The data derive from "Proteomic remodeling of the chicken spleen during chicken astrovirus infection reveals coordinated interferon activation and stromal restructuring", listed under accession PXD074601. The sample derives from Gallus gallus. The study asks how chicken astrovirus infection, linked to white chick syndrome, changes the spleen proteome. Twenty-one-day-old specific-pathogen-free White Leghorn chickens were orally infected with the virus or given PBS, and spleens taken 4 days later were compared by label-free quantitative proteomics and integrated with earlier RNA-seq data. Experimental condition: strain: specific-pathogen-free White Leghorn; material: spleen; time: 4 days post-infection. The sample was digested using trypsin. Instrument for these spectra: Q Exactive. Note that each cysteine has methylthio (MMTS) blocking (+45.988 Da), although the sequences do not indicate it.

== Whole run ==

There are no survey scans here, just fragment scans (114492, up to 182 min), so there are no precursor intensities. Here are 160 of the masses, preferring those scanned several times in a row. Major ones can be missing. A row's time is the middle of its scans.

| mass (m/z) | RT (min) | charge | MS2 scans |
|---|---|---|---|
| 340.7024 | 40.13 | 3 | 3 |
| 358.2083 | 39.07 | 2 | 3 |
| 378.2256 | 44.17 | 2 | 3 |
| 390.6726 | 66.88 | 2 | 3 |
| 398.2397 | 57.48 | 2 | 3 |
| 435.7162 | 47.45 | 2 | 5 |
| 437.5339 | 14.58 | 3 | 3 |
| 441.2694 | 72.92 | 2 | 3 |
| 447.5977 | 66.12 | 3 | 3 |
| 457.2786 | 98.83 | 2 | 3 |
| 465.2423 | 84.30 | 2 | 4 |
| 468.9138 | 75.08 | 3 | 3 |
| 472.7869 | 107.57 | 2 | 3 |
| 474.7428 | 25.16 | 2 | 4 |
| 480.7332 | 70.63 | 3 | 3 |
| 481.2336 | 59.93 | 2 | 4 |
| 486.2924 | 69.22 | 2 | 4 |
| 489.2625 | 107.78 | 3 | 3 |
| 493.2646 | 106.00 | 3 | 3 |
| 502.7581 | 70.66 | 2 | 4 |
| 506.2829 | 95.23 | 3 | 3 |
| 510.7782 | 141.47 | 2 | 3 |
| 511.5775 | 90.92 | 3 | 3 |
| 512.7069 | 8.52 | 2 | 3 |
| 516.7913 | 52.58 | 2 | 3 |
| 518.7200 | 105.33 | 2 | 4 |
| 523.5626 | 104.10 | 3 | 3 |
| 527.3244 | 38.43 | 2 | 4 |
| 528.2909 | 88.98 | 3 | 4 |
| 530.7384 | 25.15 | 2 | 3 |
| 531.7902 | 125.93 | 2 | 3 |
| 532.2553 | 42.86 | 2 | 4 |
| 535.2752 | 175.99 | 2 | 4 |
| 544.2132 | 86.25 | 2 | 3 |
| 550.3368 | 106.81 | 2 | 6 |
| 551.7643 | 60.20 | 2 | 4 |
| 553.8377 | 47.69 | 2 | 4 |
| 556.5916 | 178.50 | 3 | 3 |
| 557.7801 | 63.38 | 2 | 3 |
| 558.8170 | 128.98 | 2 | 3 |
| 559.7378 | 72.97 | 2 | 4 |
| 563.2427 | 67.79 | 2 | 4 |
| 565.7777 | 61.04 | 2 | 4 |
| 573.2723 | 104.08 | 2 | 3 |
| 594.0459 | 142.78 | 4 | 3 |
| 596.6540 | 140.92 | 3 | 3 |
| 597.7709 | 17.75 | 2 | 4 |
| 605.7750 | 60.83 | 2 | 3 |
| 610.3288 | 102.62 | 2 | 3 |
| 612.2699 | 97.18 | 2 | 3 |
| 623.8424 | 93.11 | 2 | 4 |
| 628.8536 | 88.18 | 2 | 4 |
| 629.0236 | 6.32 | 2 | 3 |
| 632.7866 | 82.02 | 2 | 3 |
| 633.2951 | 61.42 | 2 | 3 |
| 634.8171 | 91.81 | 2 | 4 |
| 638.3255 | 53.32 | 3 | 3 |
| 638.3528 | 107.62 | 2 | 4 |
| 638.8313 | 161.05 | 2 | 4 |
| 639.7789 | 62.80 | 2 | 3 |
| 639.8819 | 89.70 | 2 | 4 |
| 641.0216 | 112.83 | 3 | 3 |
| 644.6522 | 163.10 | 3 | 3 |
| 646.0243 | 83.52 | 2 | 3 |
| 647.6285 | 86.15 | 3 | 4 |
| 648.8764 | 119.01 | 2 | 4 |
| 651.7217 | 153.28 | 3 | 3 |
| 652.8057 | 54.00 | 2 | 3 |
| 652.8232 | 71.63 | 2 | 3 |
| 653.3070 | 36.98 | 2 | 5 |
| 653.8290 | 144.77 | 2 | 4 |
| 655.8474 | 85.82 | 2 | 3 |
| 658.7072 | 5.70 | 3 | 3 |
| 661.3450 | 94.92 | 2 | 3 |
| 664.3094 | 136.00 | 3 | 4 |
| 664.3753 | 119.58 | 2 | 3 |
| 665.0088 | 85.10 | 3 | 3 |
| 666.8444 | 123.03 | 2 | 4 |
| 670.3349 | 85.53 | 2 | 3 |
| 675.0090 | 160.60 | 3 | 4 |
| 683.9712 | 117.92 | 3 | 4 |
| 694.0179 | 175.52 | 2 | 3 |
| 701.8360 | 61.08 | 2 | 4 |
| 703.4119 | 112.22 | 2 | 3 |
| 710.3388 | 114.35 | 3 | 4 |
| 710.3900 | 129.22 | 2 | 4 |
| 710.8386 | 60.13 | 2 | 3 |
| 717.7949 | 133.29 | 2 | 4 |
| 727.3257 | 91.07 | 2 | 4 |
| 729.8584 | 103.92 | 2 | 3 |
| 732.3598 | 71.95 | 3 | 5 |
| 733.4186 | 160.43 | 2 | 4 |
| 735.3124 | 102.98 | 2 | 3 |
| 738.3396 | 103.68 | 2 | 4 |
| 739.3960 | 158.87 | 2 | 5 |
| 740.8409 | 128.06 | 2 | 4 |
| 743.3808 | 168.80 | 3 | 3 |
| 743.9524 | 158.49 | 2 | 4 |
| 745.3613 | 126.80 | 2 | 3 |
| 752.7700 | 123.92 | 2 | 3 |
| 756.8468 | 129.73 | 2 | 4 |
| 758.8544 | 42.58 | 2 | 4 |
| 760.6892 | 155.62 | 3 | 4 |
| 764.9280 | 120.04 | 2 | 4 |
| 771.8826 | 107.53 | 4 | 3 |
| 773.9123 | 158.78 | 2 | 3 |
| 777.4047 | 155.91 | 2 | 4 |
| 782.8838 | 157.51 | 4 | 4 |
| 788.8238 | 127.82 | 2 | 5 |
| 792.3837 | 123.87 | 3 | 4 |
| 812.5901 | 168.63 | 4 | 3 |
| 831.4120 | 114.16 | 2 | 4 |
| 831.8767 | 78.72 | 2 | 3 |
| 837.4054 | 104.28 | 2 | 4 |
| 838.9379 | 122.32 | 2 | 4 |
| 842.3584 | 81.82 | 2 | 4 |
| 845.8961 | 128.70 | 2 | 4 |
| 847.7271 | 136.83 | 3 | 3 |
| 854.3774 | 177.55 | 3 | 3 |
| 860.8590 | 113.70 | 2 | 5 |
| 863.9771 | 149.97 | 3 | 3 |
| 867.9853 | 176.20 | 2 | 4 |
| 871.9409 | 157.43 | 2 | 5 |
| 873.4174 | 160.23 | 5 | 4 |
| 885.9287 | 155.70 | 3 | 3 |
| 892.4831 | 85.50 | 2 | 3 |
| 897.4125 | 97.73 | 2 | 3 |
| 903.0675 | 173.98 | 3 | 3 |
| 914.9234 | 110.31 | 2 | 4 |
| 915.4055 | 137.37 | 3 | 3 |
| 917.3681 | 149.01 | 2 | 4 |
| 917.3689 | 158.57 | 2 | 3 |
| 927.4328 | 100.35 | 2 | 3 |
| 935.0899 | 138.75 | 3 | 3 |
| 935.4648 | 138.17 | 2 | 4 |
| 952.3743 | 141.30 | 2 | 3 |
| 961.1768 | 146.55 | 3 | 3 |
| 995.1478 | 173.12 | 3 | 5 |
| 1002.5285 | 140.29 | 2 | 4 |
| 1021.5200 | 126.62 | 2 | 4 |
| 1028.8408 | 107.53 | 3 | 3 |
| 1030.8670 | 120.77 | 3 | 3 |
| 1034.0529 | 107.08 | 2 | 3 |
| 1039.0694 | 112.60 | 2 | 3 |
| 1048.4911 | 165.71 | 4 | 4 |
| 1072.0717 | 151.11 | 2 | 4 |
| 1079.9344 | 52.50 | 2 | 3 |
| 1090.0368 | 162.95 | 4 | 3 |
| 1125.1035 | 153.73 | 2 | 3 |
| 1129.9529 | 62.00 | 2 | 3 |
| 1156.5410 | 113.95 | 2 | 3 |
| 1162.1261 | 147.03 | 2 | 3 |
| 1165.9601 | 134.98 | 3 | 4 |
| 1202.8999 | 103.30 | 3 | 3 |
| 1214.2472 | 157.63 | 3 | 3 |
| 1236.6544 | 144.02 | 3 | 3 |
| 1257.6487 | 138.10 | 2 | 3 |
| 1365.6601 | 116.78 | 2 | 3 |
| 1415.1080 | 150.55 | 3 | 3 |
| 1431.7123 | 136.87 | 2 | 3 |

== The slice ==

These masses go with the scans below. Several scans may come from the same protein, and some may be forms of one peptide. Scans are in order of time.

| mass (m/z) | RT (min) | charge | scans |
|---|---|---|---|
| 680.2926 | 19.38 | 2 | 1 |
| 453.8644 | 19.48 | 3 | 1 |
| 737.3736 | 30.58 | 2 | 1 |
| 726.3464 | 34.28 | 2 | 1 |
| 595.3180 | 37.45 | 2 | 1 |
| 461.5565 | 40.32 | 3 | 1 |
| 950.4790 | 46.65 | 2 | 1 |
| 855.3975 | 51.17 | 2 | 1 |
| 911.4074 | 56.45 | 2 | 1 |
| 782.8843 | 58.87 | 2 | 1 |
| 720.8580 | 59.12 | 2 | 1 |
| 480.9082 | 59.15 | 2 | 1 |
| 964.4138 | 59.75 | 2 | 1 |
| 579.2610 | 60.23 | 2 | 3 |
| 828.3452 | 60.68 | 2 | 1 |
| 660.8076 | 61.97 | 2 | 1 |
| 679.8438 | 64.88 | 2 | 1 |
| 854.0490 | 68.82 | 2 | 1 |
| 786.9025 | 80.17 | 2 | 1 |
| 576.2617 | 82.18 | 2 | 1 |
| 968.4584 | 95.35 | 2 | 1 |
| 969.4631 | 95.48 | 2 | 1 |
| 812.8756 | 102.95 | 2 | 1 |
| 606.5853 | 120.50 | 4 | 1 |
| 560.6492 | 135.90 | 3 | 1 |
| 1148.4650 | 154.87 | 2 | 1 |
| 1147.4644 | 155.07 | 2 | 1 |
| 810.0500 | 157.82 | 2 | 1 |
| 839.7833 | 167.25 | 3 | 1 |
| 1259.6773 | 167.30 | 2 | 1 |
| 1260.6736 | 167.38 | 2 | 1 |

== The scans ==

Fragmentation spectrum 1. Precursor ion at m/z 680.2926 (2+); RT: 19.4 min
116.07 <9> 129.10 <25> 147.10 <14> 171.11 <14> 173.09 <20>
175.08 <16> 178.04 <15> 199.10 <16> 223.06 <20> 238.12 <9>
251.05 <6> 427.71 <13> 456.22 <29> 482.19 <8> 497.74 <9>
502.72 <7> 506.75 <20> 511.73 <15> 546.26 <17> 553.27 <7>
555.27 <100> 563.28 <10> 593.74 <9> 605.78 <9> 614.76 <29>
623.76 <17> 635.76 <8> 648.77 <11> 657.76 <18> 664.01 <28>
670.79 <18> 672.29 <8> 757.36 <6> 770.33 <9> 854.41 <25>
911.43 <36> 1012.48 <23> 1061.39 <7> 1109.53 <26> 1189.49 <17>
Rank 1: CTPTGPGHNSAGSK
Certainty: probable
Assigned peaks:
563.28 → y6
757.36 → y8
854.41 → y9
427.71 → y9++
911.43 → y10
456.22 → y10++
1012.48 → y11
506.75 → y11++
1109.53 → y12
555.27 → y12++
251.05 → b2
497.74 → y11-H2O++
223.06 → a2

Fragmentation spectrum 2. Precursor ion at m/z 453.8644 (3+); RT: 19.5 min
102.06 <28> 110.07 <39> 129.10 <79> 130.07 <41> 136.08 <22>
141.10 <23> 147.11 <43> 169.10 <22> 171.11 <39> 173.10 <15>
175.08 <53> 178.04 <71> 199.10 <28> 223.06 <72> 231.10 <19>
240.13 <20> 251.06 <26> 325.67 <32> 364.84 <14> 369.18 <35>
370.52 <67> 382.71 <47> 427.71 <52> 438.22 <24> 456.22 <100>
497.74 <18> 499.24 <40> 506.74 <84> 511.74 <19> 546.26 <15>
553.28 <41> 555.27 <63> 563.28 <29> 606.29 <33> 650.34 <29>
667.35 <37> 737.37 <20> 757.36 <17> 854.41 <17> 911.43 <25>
Same neutral mass as scan 1, at another charge and at about the same time. Recurring here: that scan's y6, y8, y9, y9++, y10, y10++, y11++ and y12++.
Rank 1: CTPTGPGHNSAGSK
Certainty: probable
Assigned peaks:
563.28 → y6
757.36 → y8
854.41 → y9
427.71 → y9++
911.43 → y10
456.22 → y10++
506.74 → y11++
555.27 → y12++
370.52 → y12+++
497.74 → y11-H2O++
223.06 → a2
110.07 → Imm-H

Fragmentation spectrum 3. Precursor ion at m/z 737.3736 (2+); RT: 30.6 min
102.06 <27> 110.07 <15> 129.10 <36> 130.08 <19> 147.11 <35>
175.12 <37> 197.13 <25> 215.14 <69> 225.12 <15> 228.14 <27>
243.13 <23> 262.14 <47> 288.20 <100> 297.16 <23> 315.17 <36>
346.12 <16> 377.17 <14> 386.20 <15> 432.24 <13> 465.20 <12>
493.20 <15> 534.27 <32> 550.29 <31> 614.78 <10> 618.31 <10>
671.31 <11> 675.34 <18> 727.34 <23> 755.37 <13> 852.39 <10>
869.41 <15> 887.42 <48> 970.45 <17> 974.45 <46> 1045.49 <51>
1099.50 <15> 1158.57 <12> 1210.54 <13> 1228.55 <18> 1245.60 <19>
Rank 1: INSLASPDQDREK with an M+1 precursor
Certainty: secure
Assigned peaks:
147.11 → y1
675.34 → y5
887.42 → y7
974.45 → y8
1045.49 → y9
1158.57 → y10
1245.60 → y11
228.14 → b2
315.17 → b3
869.41 → y7-H2O
297.16 → b3-H2O
386.20 → int NSLA
102.06 → Imm-E

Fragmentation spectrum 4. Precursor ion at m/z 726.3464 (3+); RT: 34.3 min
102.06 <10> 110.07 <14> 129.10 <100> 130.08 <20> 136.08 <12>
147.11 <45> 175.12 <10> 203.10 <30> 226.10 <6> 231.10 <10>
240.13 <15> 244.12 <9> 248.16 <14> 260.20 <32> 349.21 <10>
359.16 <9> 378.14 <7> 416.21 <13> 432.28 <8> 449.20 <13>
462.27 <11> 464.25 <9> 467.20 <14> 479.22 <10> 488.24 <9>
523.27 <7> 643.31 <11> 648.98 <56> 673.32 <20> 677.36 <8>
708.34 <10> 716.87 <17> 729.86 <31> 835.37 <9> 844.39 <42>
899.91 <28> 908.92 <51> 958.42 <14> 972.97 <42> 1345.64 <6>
Rank 1: TEKENDIGNEQREENELK with an M+2 precursor
Certainty: probable
Assigned peaks:
147.11 → y1
260.20 → y2
523.27 → y8++
1345.64 → y11
673.32 → y11++
729.86 → y12++
844.39 → y14++
908.92 → y15++
972.97 → y16++
648.98 → y16+++
231.10 → b2
488.24 → b4
359.16 → b6++
958.42 → b16++
129.10 → y1-H2O
899.91 → y15-H2O++
203.10 → a2
102.06 → Imm-E

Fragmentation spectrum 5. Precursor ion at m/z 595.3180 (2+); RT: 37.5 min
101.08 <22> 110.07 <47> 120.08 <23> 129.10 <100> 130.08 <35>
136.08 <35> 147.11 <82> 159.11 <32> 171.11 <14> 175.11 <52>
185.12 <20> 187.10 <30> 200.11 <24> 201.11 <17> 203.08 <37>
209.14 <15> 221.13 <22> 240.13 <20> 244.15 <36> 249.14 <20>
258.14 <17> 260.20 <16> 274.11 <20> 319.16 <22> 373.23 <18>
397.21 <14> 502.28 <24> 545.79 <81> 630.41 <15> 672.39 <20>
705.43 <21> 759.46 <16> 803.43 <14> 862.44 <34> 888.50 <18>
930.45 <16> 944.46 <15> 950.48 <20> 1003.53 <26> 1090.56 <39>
Rank 1: VSDEEKELIK
Certainty: secure
Assigned peaks:
147.11 → y1
260.20 → y2
759.46 → y6
888.50 → y7
1003.53 → y8
1090.56 → y9
545.79 → y9++
930.45 → b8
130.08 → y1-NH3

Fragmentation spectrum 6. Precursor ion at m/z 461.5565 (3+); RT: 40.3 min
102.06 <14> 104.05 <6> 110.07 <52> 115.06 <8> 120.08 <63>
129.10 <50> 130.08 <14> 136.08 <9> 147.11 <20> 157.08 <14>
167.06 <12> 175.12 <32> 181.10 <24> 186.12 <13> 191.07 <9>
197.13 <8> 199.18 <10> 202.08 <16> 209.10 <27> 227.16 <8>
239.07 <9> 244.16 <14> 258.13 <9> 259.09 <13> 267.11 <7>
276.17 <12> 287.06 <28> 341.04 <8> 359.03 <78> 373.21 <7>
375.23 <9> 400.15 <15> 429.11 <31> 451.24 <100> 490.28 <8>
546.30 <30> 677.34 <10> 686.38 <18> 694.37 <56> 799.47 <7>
Rank 1: CHLLVEHETQK
Certainty: probable
Assigned peaks:
147.11 → y1
287.06 → b2
400.15 → b3
102.06 → Imm-E
110.07 → Imm-H

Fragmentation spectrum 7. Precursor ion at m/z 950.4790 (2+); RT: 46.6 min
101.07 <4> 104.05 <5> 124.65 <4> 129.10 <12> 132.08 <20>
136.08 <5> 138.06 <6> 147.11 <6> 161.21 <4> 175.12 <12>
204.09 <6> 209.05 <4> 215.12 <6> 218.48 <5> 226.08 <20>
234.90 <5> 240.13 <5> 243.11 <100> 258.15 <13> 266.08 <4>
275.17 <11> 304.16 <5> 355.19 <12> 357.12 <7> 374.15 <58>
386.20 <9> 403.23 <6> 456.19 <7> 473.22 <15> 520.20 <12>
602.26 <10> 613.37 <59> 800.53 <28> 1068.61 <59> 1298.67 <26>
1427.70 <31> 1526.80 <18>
Rank 1: NQMVETEPEKTPLQQK
Certainty: secure
Assigned peaks:
147.11 → y1
275.17 → y2
403.23 → y3
613.37 → y5
1068.61 → y9
1526.80 → y13
243.11 → b2
374.15 → b3
473.22 → b4
602.26 → b5
129.10 → y1-H2O
258.15 → y2-NH3
386.20 → y3-NH3
226.08 → b2-NH3
357.12 → b3-NH3
456.19 → b4-NH3
215.12 → a2
101.07 → Imm-Q
104.05 → Imm-M

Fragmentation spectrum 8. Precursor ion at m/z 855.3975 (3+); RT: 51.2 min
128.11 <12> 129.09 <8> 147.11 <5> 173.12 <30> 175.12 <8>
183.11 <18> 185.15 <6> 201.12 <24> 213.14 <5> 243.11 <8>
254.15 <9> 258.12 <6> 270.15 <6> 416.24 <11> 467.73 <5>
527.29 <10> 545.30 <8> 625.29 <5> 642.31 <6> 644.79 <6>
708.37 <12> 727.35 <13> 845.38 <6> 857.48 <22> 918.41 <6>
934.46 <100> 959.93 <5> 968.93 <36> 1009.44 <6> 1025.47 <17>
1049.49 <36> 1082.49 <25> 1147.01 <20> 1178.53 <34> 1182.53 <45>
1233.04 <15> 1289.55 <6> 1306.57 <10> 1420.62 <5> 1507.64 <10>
Rank 1: VTAENITEQREDEDEAQKEAMK
Certainty: secure
Assigned peaks:
147.11 → y1
934.46 → y8
467.73 → y8++
1049.49 → y9
1178.53 → y10
918.41 → y15++
968.93 → y16++
1025.47 → y17++
1082.49 → y18++
1147.01 → y19++
1182.53 → y20++
1233.04 → y21++
845.38 → y14-NH3++
959.93 → y16-H2O++
183.11 → b2-H2O
254.15 → b3-H2O

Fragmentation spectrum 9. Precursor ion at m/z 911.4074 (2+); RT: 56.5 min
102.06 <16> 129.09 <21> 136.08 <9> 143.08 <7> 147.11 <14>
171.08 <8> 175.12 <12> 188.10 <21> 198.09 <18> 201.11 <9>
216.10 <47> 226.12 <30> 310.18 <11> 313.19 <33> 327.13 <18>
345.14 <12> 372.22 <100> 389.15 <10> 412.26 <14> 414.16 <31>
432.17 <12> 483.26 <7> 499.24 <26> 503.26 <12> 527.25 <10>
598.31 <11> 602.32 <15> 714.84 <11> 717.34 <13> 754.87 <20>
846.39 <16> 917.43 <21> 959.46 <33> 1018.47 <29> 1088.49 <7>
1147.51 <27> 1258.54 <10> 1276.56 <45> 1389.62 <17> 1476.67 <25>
Rank 1: NTESLEETAEDTEPQK with an M+1 precursor
Certainty: secure
Assigned peaks:
147.11 → y1
372.22 → y3
602.32 → y5
717.34 → y6
846.39 → y7
917.43 → y8
1018.47 → y9
1147.51 → y10
1276.56 → y11
1476.67 → y13
216.10 → b2
345.14 → b3
432.17 → b4
483.26 → y4-H2O
1258.54 → y11-H2O
198.09 → b2-H2O
327.13 → b3-H2O
414.16 → b4-H2O
527.25 → b5-H2O
188.10 → a2
102.06 → Imm-E

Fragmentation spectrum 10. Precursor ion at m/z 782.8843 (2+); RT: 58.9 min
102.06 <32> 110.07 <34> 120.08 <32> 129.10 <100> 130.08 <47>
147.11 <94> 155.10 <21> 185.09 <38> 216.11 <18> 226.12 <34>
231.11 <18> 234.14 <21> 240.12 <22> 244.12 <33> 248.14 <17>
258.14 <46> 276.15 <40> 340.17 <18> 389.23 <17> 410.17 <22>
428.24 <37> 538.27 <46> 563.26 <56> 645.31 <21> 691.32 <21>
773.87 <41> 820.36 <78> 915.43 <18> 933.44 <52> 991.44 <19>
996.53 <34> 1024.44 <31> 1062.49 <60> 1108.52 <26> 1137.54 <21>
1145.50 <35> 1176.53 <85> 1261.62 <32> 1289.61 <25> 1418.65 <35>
Rank 1: RQYDQEIENLEK
Certainty: secure
Assigned peaks:
147.11 → y1
276.15 → y2
563.26 → b4
691.32 → b5
820.36 → b6
933.44 → b7
1062.49 → b8
1176.53 → b9
1289.61 → b10
645.31 → b10++
1418.65 → b11
130.08 → y1-NH3
258.14 → y2-H2O
915.43 → b7-H2O
1261.62 → a10
773.87 → precursor-H2O++
102.06 → Imm-E

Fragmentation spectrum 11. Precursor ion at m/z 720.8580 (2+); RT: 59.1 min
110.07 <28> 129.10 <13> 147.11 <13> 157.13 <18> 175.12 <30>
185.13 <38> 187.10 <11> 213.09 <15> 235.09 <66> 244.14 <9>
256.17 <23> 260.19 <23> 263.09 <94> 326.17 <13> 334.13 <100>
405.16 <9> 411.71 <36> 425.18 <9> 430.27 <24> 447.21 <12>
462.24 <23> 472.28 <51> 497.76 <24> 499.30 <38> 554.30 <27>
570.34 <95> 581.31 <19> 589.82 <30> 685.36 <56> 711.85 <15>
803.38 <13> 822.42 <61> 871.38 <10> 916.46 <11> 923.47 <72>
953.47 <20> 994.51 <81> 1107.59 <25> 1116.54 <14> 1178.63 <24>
Rank 1: CLALATHDAPVQR
Certainty: secure
Assigned peaks:
175.12 → y1
499.30 → y4
570.34 → y5
685.36 → y6
822.42 → y7
411.71 → y7++
923.47 → y8
462.24 → y8++
994.51 → y9
497.76 → y9++
1107.59 → y10
554.30 → y10++
1178.63 → y11
589.82 → y11++
263.09 → b2
334.13 → b3
447.21 → b4
871.38 → b8
235.09 → a2
711.85 → precursor-H2O++
185.13 → int LA
256.17 → int ALA
425.18 → int ATHD

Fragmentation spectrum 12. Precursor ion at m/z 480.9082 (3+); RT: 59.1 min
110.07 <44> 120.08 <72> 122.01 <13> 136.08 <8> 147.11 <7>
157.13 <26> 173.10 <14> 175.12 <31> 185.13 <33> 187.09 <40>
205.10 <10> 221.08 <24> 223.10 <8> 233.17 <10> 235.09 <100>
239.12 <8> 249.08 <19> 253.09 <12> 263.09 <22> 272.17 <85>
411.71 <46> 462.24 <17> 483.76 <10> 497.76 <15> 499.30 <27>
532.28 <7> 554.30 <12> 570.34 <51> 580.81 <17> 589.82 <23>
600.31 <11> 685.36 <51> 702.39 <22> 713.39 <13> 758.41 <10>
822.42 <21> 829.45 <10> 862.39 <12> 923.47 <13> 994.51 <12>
The same neutral mass as scan 11, at another charge and at about the same time. Shared peaks include scan 11's y7, y7++, y8, y8++, y9, y9++, y10++ and y11++.
Rank 1: CLALATHDAPVQR
Certainty: secure
Assigned peaks:
175.12 → y1
499.30 → y4
570.34 → y5
685.36 → y6
822.42 → y7
411.71 → y7++
923.47 → y8
462.24 → y8++
994.51 → y9
497.76 → y9++
554.30 → y10++
589.82 → y11++
263.09 → b2
580.81 → y11-H2O++
122.01 → a1
235.09 → a2
253.09 → int HD
110.07 → Imm-H

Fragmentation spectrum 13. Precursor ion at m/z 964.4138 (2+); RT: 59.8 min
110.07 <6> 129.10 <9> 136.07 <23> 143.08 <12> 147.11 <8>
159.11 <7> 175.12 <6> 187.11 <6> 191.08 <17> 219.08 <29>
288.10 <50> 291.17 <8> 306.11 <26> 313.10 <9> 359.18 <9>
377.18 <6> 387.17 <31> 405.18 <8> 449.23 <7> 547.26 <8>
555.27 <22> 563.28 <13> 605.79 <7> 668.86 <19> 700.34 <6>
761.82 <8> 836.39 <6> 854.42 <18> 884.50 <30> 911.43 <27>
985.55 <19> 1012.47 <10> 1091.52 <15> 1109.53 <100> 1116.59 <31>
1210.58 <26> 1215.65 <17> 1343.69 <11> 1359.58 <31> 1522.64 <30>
Rank 1: SMSVYCTPTGPGHNSAGSK with an M+1 precursor
Certainty: secure
Assigned peaks:
147.11 → y1
291.17 → y3
449.23 → y5
563.28 → y6
700.34 → y7
854.42 → y9
911.43 → y10
1109.53 → y12
555.27 → y12++
1210.58 → y13
605.79 → y13++
1359.58 → y14
1522.64 → y15
761.82 → y15++
219.08 → b2
306.11 → b3
405.18 → b4
129.10 → y1-H2O
1091.52 → y12-H2O
288.10 → b3-H2O
387.17 → b4-H2O
191.08 → a2
377.18 → a4
159.11 → int SV-CO
187.11 → int SV
547.26 → int PTGPGH
110.07 → Imm-H

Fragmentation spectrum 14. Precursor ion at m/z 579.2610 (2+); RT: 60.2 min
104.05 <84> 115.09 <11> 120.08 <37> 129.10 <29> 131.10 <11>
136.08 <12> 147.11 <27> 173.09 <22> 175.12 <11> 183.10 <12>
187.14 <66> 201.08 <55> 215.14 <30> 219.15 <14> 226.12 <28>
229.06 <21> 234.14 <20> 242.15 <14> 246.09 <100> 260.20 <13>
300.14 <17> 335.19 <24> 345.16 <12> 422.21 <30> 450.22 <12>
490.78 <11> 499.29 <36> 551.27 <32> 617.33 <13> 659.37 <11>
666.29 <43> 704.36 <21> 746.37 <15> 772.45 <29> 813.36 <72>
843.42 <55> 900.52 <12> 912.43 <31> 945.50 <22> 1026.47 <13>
Rank 1: MNVFDTDTSK
Certainty: secure
Assigned peaks:
147.11 → y1
234.14 → y2
335.19 → y3
450.22 → y4
551.27 → y5
666.29 → y6
813.36 → y7
912.43 → y8
1026.47 → y9
246.09 → b2
345.16 → b3
129.10 → y1-H2O
229.06 → b2-NH3
104.05 → Imm-M
120.08 → Imm-F

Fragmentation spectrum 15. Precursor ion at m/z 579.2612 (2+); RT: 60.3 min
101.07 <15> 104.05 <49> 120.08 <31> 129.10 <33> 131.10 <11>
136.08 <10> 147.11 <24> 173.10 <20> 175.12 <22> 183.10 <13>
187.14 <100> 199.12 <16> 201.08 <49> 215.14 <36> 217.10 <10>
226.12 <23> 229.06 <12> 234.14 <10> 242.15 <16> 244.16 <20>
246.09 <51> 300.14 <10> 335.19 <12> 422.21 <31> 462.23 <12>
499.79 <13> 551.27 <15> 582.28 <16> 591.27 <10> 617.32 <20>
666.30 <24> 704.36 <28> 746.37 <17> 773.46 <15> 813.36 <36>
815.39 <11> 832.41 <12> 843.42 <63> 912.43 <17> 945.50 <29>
Same precursor as scan 14 and at about the same time. The peaks in common include scan 14's b2, y1, y2, y3, y5, y6, y7 and y8.
Rank 1: MNVFDTDTSK
Certainty: secure
Assigned peaks:
147.11 → y1
234.14 → y2
335.19 → y3
551.27 → y5
666.30 → y6
813.36 → y7
912.43 → y8
246.09 → b2
229.06 → b2-NH3
104.05 → Imm-M
120.08 → Imm-F

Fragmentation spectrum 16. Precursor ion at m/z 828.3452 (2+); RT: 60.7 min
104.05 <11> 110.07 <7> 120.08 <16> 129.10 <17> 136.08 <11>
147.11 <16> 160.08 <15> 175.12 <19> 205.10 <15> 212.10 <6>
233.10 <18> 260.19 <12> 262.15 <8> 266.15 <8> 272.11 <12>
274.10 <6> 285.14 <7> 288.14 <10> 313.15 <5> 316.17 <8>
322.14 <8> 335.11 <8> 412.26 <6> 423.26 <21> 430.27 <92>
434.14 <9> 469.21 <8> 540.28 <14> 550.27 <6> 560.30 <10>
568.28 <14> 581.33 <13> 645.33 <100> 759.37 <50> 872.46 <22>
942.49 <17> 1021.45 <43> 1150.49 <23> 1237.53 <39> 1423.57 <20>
Rank 1: MTGESECLNPSAQSR
Certainty: secure
Assigned peaks:
175.12 → y1
262.15 → y2
645.33 → y6
759.37 → y7
872.46 → y8
1021.45 → y9
1150.49 → y10
1237.53 → y11
233.10 → b2
272.11 → b3-H2O
205.10 → a2
212.10 → int NP
274.10 → int GES
104.05 → Imm-M

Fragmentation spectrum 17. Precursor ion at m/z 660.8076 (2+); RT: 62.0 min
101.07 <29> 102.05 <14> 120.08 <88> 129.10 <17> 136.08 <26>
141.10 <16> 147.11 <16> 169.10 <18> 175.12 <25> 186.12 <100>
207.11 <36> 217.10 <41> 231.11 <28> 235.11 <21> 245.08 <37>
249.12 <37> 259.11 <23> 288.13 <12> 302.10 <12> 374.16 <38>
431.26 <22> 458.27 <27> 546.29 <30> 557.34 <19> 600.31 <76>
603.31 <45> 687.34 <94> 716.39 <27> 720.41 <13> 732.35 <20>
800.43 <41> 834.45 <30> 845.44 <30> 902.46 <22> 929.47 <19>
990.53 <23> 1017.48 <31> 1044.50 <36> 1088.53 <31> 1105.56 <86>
Rank 1: EFDELSPEAQR
Certainty: secure
Assigned peaks:
175.12 → y1
600.31 → y5
687.34 → y6
800.43 → y7
929.47 → y8
1044.50 → y9
259.11 → b2-H2O
249.12 → a2
101.07 → Imm-Q
120.08 → Imm-F

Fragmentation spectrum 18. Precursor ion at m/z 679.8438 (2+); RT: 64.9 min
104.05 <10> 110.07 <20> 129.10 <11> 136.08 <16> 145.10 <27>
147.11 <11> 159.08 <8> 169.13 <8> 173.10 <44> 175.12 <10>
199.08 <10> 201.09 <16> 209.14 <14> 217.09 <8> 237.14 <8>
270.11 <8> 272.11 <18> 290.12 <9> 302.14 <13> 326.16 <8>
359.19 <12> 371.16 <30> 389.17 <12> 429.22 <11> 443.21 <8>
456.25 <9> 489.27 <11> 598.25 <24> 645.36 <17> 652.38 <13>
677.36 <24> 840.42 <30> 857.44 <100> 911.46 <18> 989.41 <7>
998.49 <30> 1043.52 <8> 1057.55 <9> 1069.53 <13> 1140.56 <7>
Rank 1: TAESIPDGVGGDIK
Certainty: probable
Assigned peaks:
147.11 → y1
489.27 → y5
645.36 → y7
857.44 → y9
1057.55 → y11
389.17 → b4
371.16 → b4-H2O
145.10 → a2
270.11 → int PDG

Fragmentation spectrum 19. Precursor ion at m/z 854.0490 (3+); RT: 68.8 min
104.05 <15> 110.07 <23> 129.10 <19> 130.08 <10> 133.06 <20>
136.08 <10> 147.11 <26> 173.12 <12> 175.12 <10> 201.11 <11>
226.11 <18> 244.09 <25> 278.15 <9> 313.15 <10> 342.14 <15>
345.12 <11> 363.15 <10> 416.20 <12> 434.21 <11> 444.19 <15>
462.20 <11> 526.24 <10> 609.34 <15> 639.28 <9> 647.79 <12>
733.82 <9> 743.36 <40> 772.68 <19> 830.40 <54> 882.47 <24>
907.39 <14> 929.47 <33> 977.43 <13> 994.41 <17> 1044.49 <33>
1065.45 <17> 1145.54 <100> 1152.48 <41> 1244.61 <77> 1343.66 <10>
Rank 1: DQPQHTVTADNSLSASHMEMTMK with an M+1 precursor
Certainty: probable
Assigned peaks:
147.11 → y1
639.28 → y5
907.39 → y7
994.41 → y8
1065.45 → y9
1152.48 → y10
733.82 → y13++
977.43 → y18++
772.68 → y21+++
244.09 → b2
647.79 → b12++
313.15 → a3
104.05 → Imm-M
110.07 → Imm-H

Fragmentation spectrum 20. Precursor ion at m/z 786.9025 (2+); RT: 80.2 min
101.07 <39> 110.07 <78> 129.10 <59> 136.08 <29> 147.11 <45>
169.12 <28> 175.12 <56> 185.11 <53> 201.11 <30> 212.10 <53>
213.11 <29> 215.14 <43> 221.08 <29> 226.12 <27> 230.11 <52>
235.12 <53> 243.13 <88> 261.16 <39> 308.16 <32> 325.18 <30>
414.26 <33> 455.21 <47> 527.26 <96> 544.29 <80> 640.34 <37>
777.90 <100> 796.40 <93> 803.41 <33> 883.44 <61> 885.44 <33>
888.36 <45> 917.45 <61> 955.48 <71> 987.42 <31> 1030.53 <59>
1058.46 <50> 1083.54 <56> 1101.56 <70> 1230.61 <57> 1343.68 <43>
Rank 1: QTLEALNYLHENK
Certainty: secure
Assigned peaks:
147.11 → y1
261.16 → y2
527.26 → y4
640.34 → y5
803.41 → y6
917.45 → y7
1030.53 → y8
1101.56 → y9
1230.61 → y10
1343.68 → y11
230.11 → b2
1083.54 → y9-H2O
212.10 → b2-H2O
325.18 → b3-H2O
455.21 → b4-NH3
101.07 → a1
777.90 → precursor-H2O++
215.14 → int TL
243.13 → int LE
110.07 → Imm-H
136.08 → Imm-Y

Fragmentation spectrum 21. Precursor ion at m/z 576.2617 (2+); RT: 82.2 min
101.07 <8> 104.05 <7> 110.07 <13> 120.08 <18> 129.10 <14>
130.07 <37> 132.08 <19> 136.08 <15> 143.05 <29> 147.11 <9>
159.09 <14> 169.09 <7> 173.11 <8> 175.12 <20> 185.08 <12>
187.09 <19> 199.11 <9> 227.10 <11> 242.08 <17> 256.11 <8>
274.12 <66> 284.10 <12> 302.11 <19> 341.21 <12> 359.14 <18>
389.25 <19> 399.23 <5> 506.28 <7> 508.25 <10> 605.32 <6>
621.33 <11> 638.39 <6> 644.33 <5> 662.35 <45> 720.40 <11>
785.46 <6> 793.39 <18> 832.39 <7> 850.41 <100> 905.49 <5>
Rank 1: DWGMGTDTLR
Certainty: secure
Assigned peaks:
175.12 → y1
389.25 → y3
605.32 → y5
662.35 → y6
793.39 → y7
850.41 → y8
302.11 → b2
359.14 → b3
644.33 → y6-H2O
832.39 → y8-H2O
284.10 → b2-H2O
274.12 → a2
104.05 → Imm-M
159.09 → Imm-W

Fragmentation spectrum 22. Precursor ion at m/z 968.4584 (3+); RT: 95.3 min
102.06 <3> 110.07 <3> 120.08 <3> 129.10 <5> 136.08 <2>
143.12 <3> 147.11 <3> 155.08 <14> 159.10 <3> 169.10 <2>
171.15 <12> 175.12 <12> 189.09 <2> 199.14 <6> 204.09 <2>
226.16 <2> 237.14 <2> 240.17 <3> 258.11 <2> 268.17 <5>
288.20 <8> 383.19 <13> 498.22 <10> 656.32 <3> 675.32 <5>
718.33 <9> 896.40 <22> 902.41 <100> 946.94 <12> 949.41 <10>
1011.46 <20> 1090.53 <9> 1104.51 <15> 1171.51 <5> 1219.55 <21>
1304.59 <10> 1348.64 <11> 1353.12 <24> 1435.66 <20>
Rank 1: VVPGIDDSVETGEAVSEETGEKEEEIR
Certainty: probable
Assigned peaks:
175.12 → y1
288.20 → y2
1090.53 → y9
1348.64 → y11
1435.66 → y12
718.33 → y12++
946.94 → y17++
1011.46 → y18++
1104.51 → y20++
1219.55 → y22++
1304.59 → y24++
1353.12 → y25++
902.41 → y25+++
199.14 → b2
171.15 → a2
155.08 → int PG
258.11 → int GEA
268.17 → int PGI
383.19 → int PGID
498.22 → int PGIDD
102.06 → Imm-E

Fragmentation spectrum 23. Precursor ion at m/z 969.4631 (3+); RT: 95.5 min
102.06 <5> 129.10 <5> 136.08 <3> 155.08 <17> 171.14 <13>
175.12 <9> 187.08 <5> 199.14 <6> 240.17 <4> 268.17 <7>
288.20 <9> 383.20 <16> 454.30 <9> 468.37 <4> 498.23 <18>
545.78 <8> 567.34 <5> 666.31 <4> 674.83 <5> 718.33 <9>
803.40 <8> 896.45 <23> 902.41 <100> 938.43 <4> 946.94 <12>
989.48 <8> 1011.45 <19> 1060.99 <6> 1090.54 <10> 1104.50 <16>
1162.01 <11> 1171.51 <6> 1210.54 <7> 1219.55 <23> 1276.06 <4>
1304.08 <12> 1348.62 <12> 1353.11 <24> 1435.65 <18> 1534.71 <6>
Rank 1: VVPGIDDSVETGEAVSEETGEKEEEIR with an M+3 precursor
Certainty: secure
Assigned peaks:
175.12 → y1
288.20 → y2
989.48 → y8
1090.54 → y9
545.78 → y9++
1348.62 → y11
674.83 → y11++
1435.65 → y12
718.33 → y12++
1534.71 → y13
803.40 → y14++
946.94 → y17++
1011.45 → y18++
1060.99 → y19++
1104.50 → y20++
1162.01 → y21++
1219.55 → y22++
1276.06 → y23++
1353.11 → y25++
902.41 → y25+++
199.14 → b2
666.31 → y11-NH3++
938.43 → y17-NH3++
1210.54 → y22-H2O++
155.08 → int PG
268.17 → int PGI

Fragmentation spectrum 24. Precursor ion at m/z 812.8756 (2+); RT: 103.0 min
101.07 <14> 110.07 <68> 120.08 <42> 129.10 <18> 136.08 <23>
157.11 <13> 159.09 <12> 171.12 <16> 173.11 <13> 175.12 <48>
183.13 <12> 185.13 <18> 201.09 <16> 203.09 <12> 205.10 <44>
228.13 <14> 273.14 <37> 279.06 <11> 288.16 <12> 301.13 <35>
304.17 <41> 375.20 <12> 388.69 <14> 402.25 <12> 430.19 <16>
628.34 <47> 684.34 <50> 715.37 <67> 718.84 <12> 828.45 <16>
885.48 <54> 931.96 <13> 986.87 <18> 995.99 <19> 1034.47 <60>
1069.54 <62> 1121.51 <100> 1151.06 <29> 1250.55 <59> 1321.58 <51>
Rank 1: FGVAESCGLSPEQVR
Certainty: secure
Assigned peaks:
175.12 → y1
402.25 → y3
628.34 → y5
715.37 → y6
828.45 → y7
885.48 → y8
1034.47 → y9
1121.51 → y10
1250.55 → y11
1321.58 → y12
205.10 → b2
304.17 → b3
375.20 → b4
201.09 → int AE
101.07 → Imm-Q
120.08 → Imm-F

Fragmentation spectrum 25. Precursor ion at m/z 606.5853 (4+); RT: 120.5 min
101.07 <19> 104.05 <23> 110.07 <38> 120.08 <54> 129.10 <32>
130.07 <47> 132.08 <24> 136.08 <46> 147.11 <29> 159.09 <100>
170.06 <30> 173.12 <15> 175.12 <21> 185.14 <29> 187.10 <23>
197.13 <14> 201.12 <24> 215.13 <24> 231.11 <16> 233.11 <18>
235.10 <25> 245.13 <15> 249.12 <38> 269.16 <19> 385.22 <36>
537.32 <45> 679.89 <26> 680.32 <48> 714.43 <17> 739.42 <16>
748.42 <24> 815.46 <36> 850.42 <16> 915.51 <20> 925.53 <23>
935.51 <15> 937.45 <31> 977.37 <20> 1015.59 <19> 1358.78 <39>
Rank 1: WSATQLLQHPFVTVTSNKPIR
Certainty: probable
Assigned peaks:
175.12 → y1
714.43 → y6
1015.59 → y9
1358.78 → y12
679.89 → y12++
748.42 → y13++
925.53 → y16++
739.42 → y13-H2O++
101.07 → Imm-Q
110.07 → Imm-H
120.08 → Imm-F
159.09 → Imm-W

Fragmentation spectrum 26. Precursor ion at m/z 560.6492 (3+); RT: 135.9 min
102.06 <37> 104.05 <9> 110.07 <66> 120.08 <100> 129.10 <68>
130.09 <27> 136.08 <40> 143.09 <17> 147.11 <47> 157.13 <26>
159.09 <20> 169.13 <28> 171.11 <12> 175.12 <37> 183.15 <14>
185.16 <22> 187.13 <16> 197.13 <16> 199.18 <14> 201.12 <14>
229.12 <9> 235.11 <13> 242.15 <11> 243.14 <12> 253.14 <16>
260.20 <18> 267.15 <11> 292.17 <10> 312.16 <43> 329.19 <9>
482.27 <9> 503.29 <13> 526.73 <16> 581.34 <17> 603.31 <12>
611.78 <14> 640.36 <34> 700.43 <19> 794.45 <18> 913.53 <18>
Rank 1: no peptide assigned

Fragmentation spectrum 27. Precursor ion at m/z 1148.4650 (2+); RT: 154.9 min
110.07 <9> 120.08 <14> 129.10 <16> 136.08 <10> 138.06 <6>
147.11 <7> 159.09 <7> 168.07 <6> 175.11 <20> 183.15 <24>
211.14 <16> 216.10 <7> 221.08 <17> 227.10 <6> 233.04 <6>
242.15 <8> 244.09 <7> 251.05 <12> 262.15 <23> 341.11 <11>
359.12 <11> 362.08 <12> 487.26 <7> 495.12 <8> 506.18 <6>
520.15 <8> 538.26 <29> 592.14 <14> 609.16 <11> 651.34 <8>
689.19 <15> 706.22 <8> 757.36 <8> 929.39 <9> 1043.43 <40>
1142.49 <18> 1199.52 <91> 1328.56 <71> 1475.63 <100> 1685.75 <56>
Rank 1: CTEDNPIFEGVNCEIFESR with an M+2 precursor
Certainty: secure
Assigned peaks:
262.15 → y2
538.26 → y4
651.34 → y5
929.39 → y7
1043.43 → y8
1142.49 → y9
1199.52 → y10
1328.56 → y11
1475.63 → y12
1685.75 → y14
251.05 → b2
495.12 → b4
609.16 → b5
706.22 → b6
233.04 → b2-H2O
362.08 → b3-H2O
592.14 → b5-NH3
689.19 → b6-NH3
183.15 → int PI-CO
211.14 → int PI
341.11 → int EDN-H2O
359.12 → int EDN
120.08 → Imm-F

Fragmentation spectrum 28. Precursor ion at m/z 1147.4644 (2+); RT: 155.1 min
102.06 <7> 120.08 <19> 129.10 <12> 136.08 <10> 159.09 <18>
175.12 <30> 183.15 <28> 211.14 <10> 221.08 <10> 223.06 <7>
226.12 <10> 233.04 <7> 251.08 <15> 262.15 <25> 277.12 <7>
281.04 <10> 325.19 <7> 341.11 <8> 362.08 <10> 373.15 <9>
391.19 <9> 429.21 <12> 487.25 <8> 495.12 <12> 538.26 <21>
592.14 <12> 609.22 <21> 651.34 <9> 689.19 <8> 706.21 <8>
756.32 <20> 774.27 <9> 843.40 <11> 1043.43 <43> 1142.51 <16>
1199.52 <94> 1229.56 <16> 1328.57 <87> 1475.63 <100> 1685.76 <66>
Rank 1: CTEDNPIFEGVNCEIFESR
Certainty: secure
Assigned peaks:
175.12 → y1
262.15 → y2
391.19 → y3
538.26 → y4
651.34 → y5
1043.43 → y8
1199.52 → y10
1328.57 → y11
1475.63 → y12
1685.76 → y14
843.40 → y14++
495.12 → b4
706.21 → b6
233.04 → b2-H2O
362.08 → b3-H2O
592.14 → b5-NH3
689.19 → b6-NH3
223.06 → a2
183.15 → int PI-CO
211.14 → int PI
277.12 → int FE
325.19 → int NPI
487.25 → int PIFE
102.06 → Imm-E
120.08 → Imm-F

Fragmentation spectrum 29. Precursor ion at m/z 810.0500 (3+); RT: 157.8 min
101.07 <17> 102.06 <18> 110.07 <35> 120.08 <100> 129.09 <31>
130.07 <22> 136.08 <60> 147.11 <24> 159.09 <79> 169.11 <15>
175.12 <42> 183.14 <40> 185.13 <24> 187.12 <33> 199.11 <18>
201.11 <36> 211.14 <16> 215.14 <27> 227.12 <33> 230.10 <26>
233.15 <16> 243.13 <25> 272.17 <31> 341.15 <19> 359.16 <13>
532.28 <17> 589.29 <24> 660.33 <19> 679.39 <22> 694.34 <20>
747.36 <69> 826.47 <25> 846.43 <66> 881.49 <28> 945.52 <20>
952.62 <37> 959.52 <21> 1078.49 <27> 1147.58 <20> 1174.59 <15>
Rank 1: SAAEMVLSDDNFSTIVSAVEEGR with an M+1 precursor
Certainty: probable
Assigned peaks:
175.12 → y1
589.29 → y5
660.33 → y6
747.36 → y7
846.43 → y8
959.52 → y9
1147.58 → y11
359.16 → b4
341.15 → b4-H2O
102.06 → Imm-E
120.08 → Imm-F

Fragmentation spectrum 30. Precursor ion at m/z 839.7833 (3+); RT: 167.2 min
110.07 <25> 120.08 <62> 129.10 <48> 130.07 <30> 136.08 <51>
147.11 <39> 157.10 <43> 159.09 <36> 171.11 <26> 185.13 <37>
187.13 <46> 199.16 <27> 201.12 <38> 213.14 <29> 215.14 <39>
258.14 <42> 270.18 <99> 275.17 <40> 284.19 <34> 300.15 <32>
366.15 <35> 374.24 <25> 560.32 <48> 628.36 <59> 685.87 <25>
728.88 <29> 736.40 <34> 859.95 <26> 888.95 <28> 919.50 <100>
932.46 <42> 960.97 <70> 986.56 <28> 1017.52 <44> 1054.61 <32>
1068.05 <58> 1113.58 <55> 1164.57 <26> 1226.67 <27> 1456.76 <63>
Rank 1: VGILTLSDYVTELGHPYVWVQK
Certainty: secure
Assigned peaks:
147.11 → y1
275.17 → y2
374.24 → y3
560.32 → y4
919.50 → y7
1113.58 → y9
1226.67 → y10
1456.76 → y12
728.88 → y12++
859.95 → y14++
960.97 → y16++
1017.52 → y17++
1068.05 → y18++
270.18 → b3
258.14 → y2-NH3
215.14 → int LT
300.15 → int ELG
110.07 → Imm-H
136.08 → Imm-Y
159.09 → Imm-W

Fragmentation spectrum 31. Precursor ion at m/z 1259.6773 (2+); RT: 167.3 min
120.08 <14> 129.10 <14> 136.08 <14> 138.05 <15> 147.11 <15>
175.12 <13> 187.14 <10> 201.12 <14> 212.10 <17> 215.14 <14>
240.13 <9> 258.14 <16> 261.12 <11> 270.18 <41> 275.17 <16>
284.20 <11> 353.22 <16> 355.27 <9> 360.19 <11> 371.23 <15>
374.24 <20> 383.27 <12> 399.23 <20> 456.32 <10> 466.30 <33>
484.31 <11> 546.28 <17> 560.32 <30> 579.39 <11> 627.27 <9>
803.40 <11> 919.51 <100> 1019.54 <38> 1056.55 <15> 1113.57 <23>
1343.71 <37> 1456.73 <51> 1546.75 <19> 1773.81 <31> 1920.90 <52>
Rank 1: VGILTLSDYVTELGHPYVWVQK with an M+1 precursor
Certainty: secure
Assigned peaks:
147.11 → y1
275.17 → y2
374.24 → y3
560.32 → y4
919.51 → y7
1056.55 → y8
1113.57 → y9
1456.73 → y12
270.18 → b3
383.27 → b4
484.31 → b5
258.14 → y2-NH3
466.30 → b5-H2O
579.39 → b6-H2O
129.10 → a2
355.27 → a4
456.32 → a5
187.14 → int LT-CO
201.12 → int LS
215.14 → int LT
261.12 → int PY
284.20 → int GIL
360.19 → int PYV
136.08 → Imm-Y

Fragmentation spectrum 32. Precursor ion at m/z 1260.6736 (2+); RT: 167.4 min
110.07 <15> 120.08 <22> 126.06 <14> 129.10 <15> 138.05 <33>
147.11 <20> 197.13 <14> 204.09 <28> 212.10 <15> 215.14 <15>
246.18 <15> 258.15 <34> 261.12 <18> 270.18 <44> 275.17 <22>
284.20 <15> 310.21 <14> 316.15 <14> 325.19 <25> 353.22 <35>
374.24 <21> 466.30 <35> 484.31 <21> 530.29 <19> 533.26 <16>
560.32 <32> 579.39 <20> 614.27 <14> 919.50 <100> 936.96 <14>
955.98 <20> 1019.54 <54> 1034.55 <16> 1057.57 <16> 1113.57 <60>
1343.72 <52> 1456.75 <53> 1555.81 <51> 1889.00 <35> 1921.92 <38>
Rank 1: VGILTLSDYVTELGHPYVWVQK with an M+3 precursor
Certainty: probable
Assigned peaks:
147.11 → y1
275.17 → y2
374.24 → y3
560.32 → y4
919.50 → y7
1113.57 → y9
1456.75 → y12
1555.81 → y13
270.18 → b3
484.31 → b5
258.15 → y2-NH3
466.30 → b5-H2O
579.39 → b6-H2O
129.10 → a2
197.13 → int LT-H2O
215.14 → int LT
261.12 → int PY
284.20 → int GIL
316.15 → int LSD
110.07 → Imm-H

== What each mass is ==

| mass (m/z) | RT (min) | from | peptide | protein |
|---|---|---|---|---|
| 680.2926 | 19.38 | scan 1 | CTPTGPGHNSAGSK | ATP2A3 |
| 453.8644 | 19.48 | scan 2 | CTPTGPGHNSAGSK | ATP2A3 |
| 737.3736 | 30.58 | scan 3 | INSLASPDQDREK with an M+1 precursor | SLK |
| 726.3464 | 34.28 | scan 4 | TEKENDIGNEQREENELK with an M+2 precursor | SLK |
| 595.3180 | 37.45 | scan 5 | VSDEEKELIK | SLK |
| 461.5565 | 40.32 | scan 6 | CHLLVEHETQK | SLK |
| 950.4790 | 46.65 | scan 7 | NQMVETEPEKTPLQQK | ATP2A3 |
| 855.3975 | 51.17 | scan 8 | VTAENITEQREDEDEAQKEAMK | SLK |
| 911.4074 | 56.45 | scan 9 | NTESLEETAEDTEPQK with an M+1 precursor | SLK |
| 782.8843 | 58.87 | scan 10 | RQYDQEIENLEK | SLK |
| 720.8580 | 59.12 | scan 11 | CLALATHDAPVQR | ATP2A3 |
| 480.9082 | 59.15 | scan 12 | CLALATHDAPVQR | ATP2A3 |
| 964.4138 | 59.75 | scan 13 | SMSVYCTPTGPGHNSAGSK with an M+1 precursor | ATP2A3 |
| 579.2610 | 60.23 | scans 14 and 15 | MNVFDTDTSK | ATP2A3 |
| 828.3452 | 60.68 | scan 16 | MTGESECLNPSAQSR | SLK |
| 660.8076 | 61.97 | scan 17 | EFDELSPEAQR | ATP2A3 |
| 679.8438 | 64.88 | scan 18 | TAESIPDGVGGDIK | SLK |
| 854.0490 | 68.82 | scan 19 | DQPQHTVTADNSLSASHMEMTMK with an M+1 precursor | THOC5 |
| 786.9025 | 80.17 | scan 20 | QTLEALNYLHENK | SLK |
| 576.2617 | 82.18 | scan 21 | DWGMGTDTLR | ATP2A3 |
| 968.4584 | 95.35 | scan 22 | VVPGIDDSVETGEAVSEETGEKEEEIR | SLK |
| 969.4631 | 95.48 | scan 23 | VVPGIDDSVETGEAVSEETGEKEEEIR with an M+3 precursor | SLK |
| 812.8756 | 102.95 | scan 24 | FGVAESCGLSPEQVR | ATP2A3 |
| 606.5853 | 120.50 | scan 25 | WSATQLLQHPFVTVTSNKPIR | SLK |
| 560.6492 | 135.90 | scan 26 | unknown | - |
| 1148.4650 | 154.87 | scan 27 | CTEDNPIFEGVNCEIFESR with an M+2 precursor | ATP2A3 |
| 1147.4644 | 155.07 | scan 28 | CTEDNPIFEGVNCEIFESR | ATP2A3 |
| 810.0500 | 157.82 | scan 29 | SAAEMVLSDDNFSTIVSAVEEGR with an M+1 precursor | ATP2A3 |
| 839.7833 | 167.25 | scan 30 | VGILTLSDYVTELGHPYVWVQK | THOC5 |
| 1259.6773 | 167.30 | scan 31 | VGILTLSDYVTELGHPYVWVQK with an M+1 precursor | THOC5 |
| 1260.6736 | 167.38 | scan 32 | VGILTLSDYVTELGHPYVWVQK with an M+3 precursor | THOC5 |

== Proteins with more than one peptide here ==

- Scans 1, 2, 7, 11, 12, 13, 14, 15, 17, 21, 24, 27, 28 and 29: 10 peptides of Sarcoplasmic/endoplasmic reticulum calcium ATPase 3 (ATP2A3, Q9YGL9). These scans cover residues 16-30, 237-252, 452-461, 493-511, 551-573, 657-667, 729-751 and 876-894 of its 999 residues.
- Scans 3, 4, 5, 6, 8, 9, 10, 16, 18, 20, 22, 23 and 25: 12 peptides of non-specific serine/threonine protein kinase (SLK, E1BQV7). These scans cover residues 138-150, 281-301, 398-411, 433-448, 469-513, 524-545, 559-568, 894-905, 1114-1126, 1175-1185 and 1228-1242 of its 1257 residues.
- Scans 19, 30, 31 and 32: 2 peptides of THO complex subunit 5 homolog (THOC5, Q5ZJK1). These scans cover residues 440-461 and 470-492 of its 698 residues.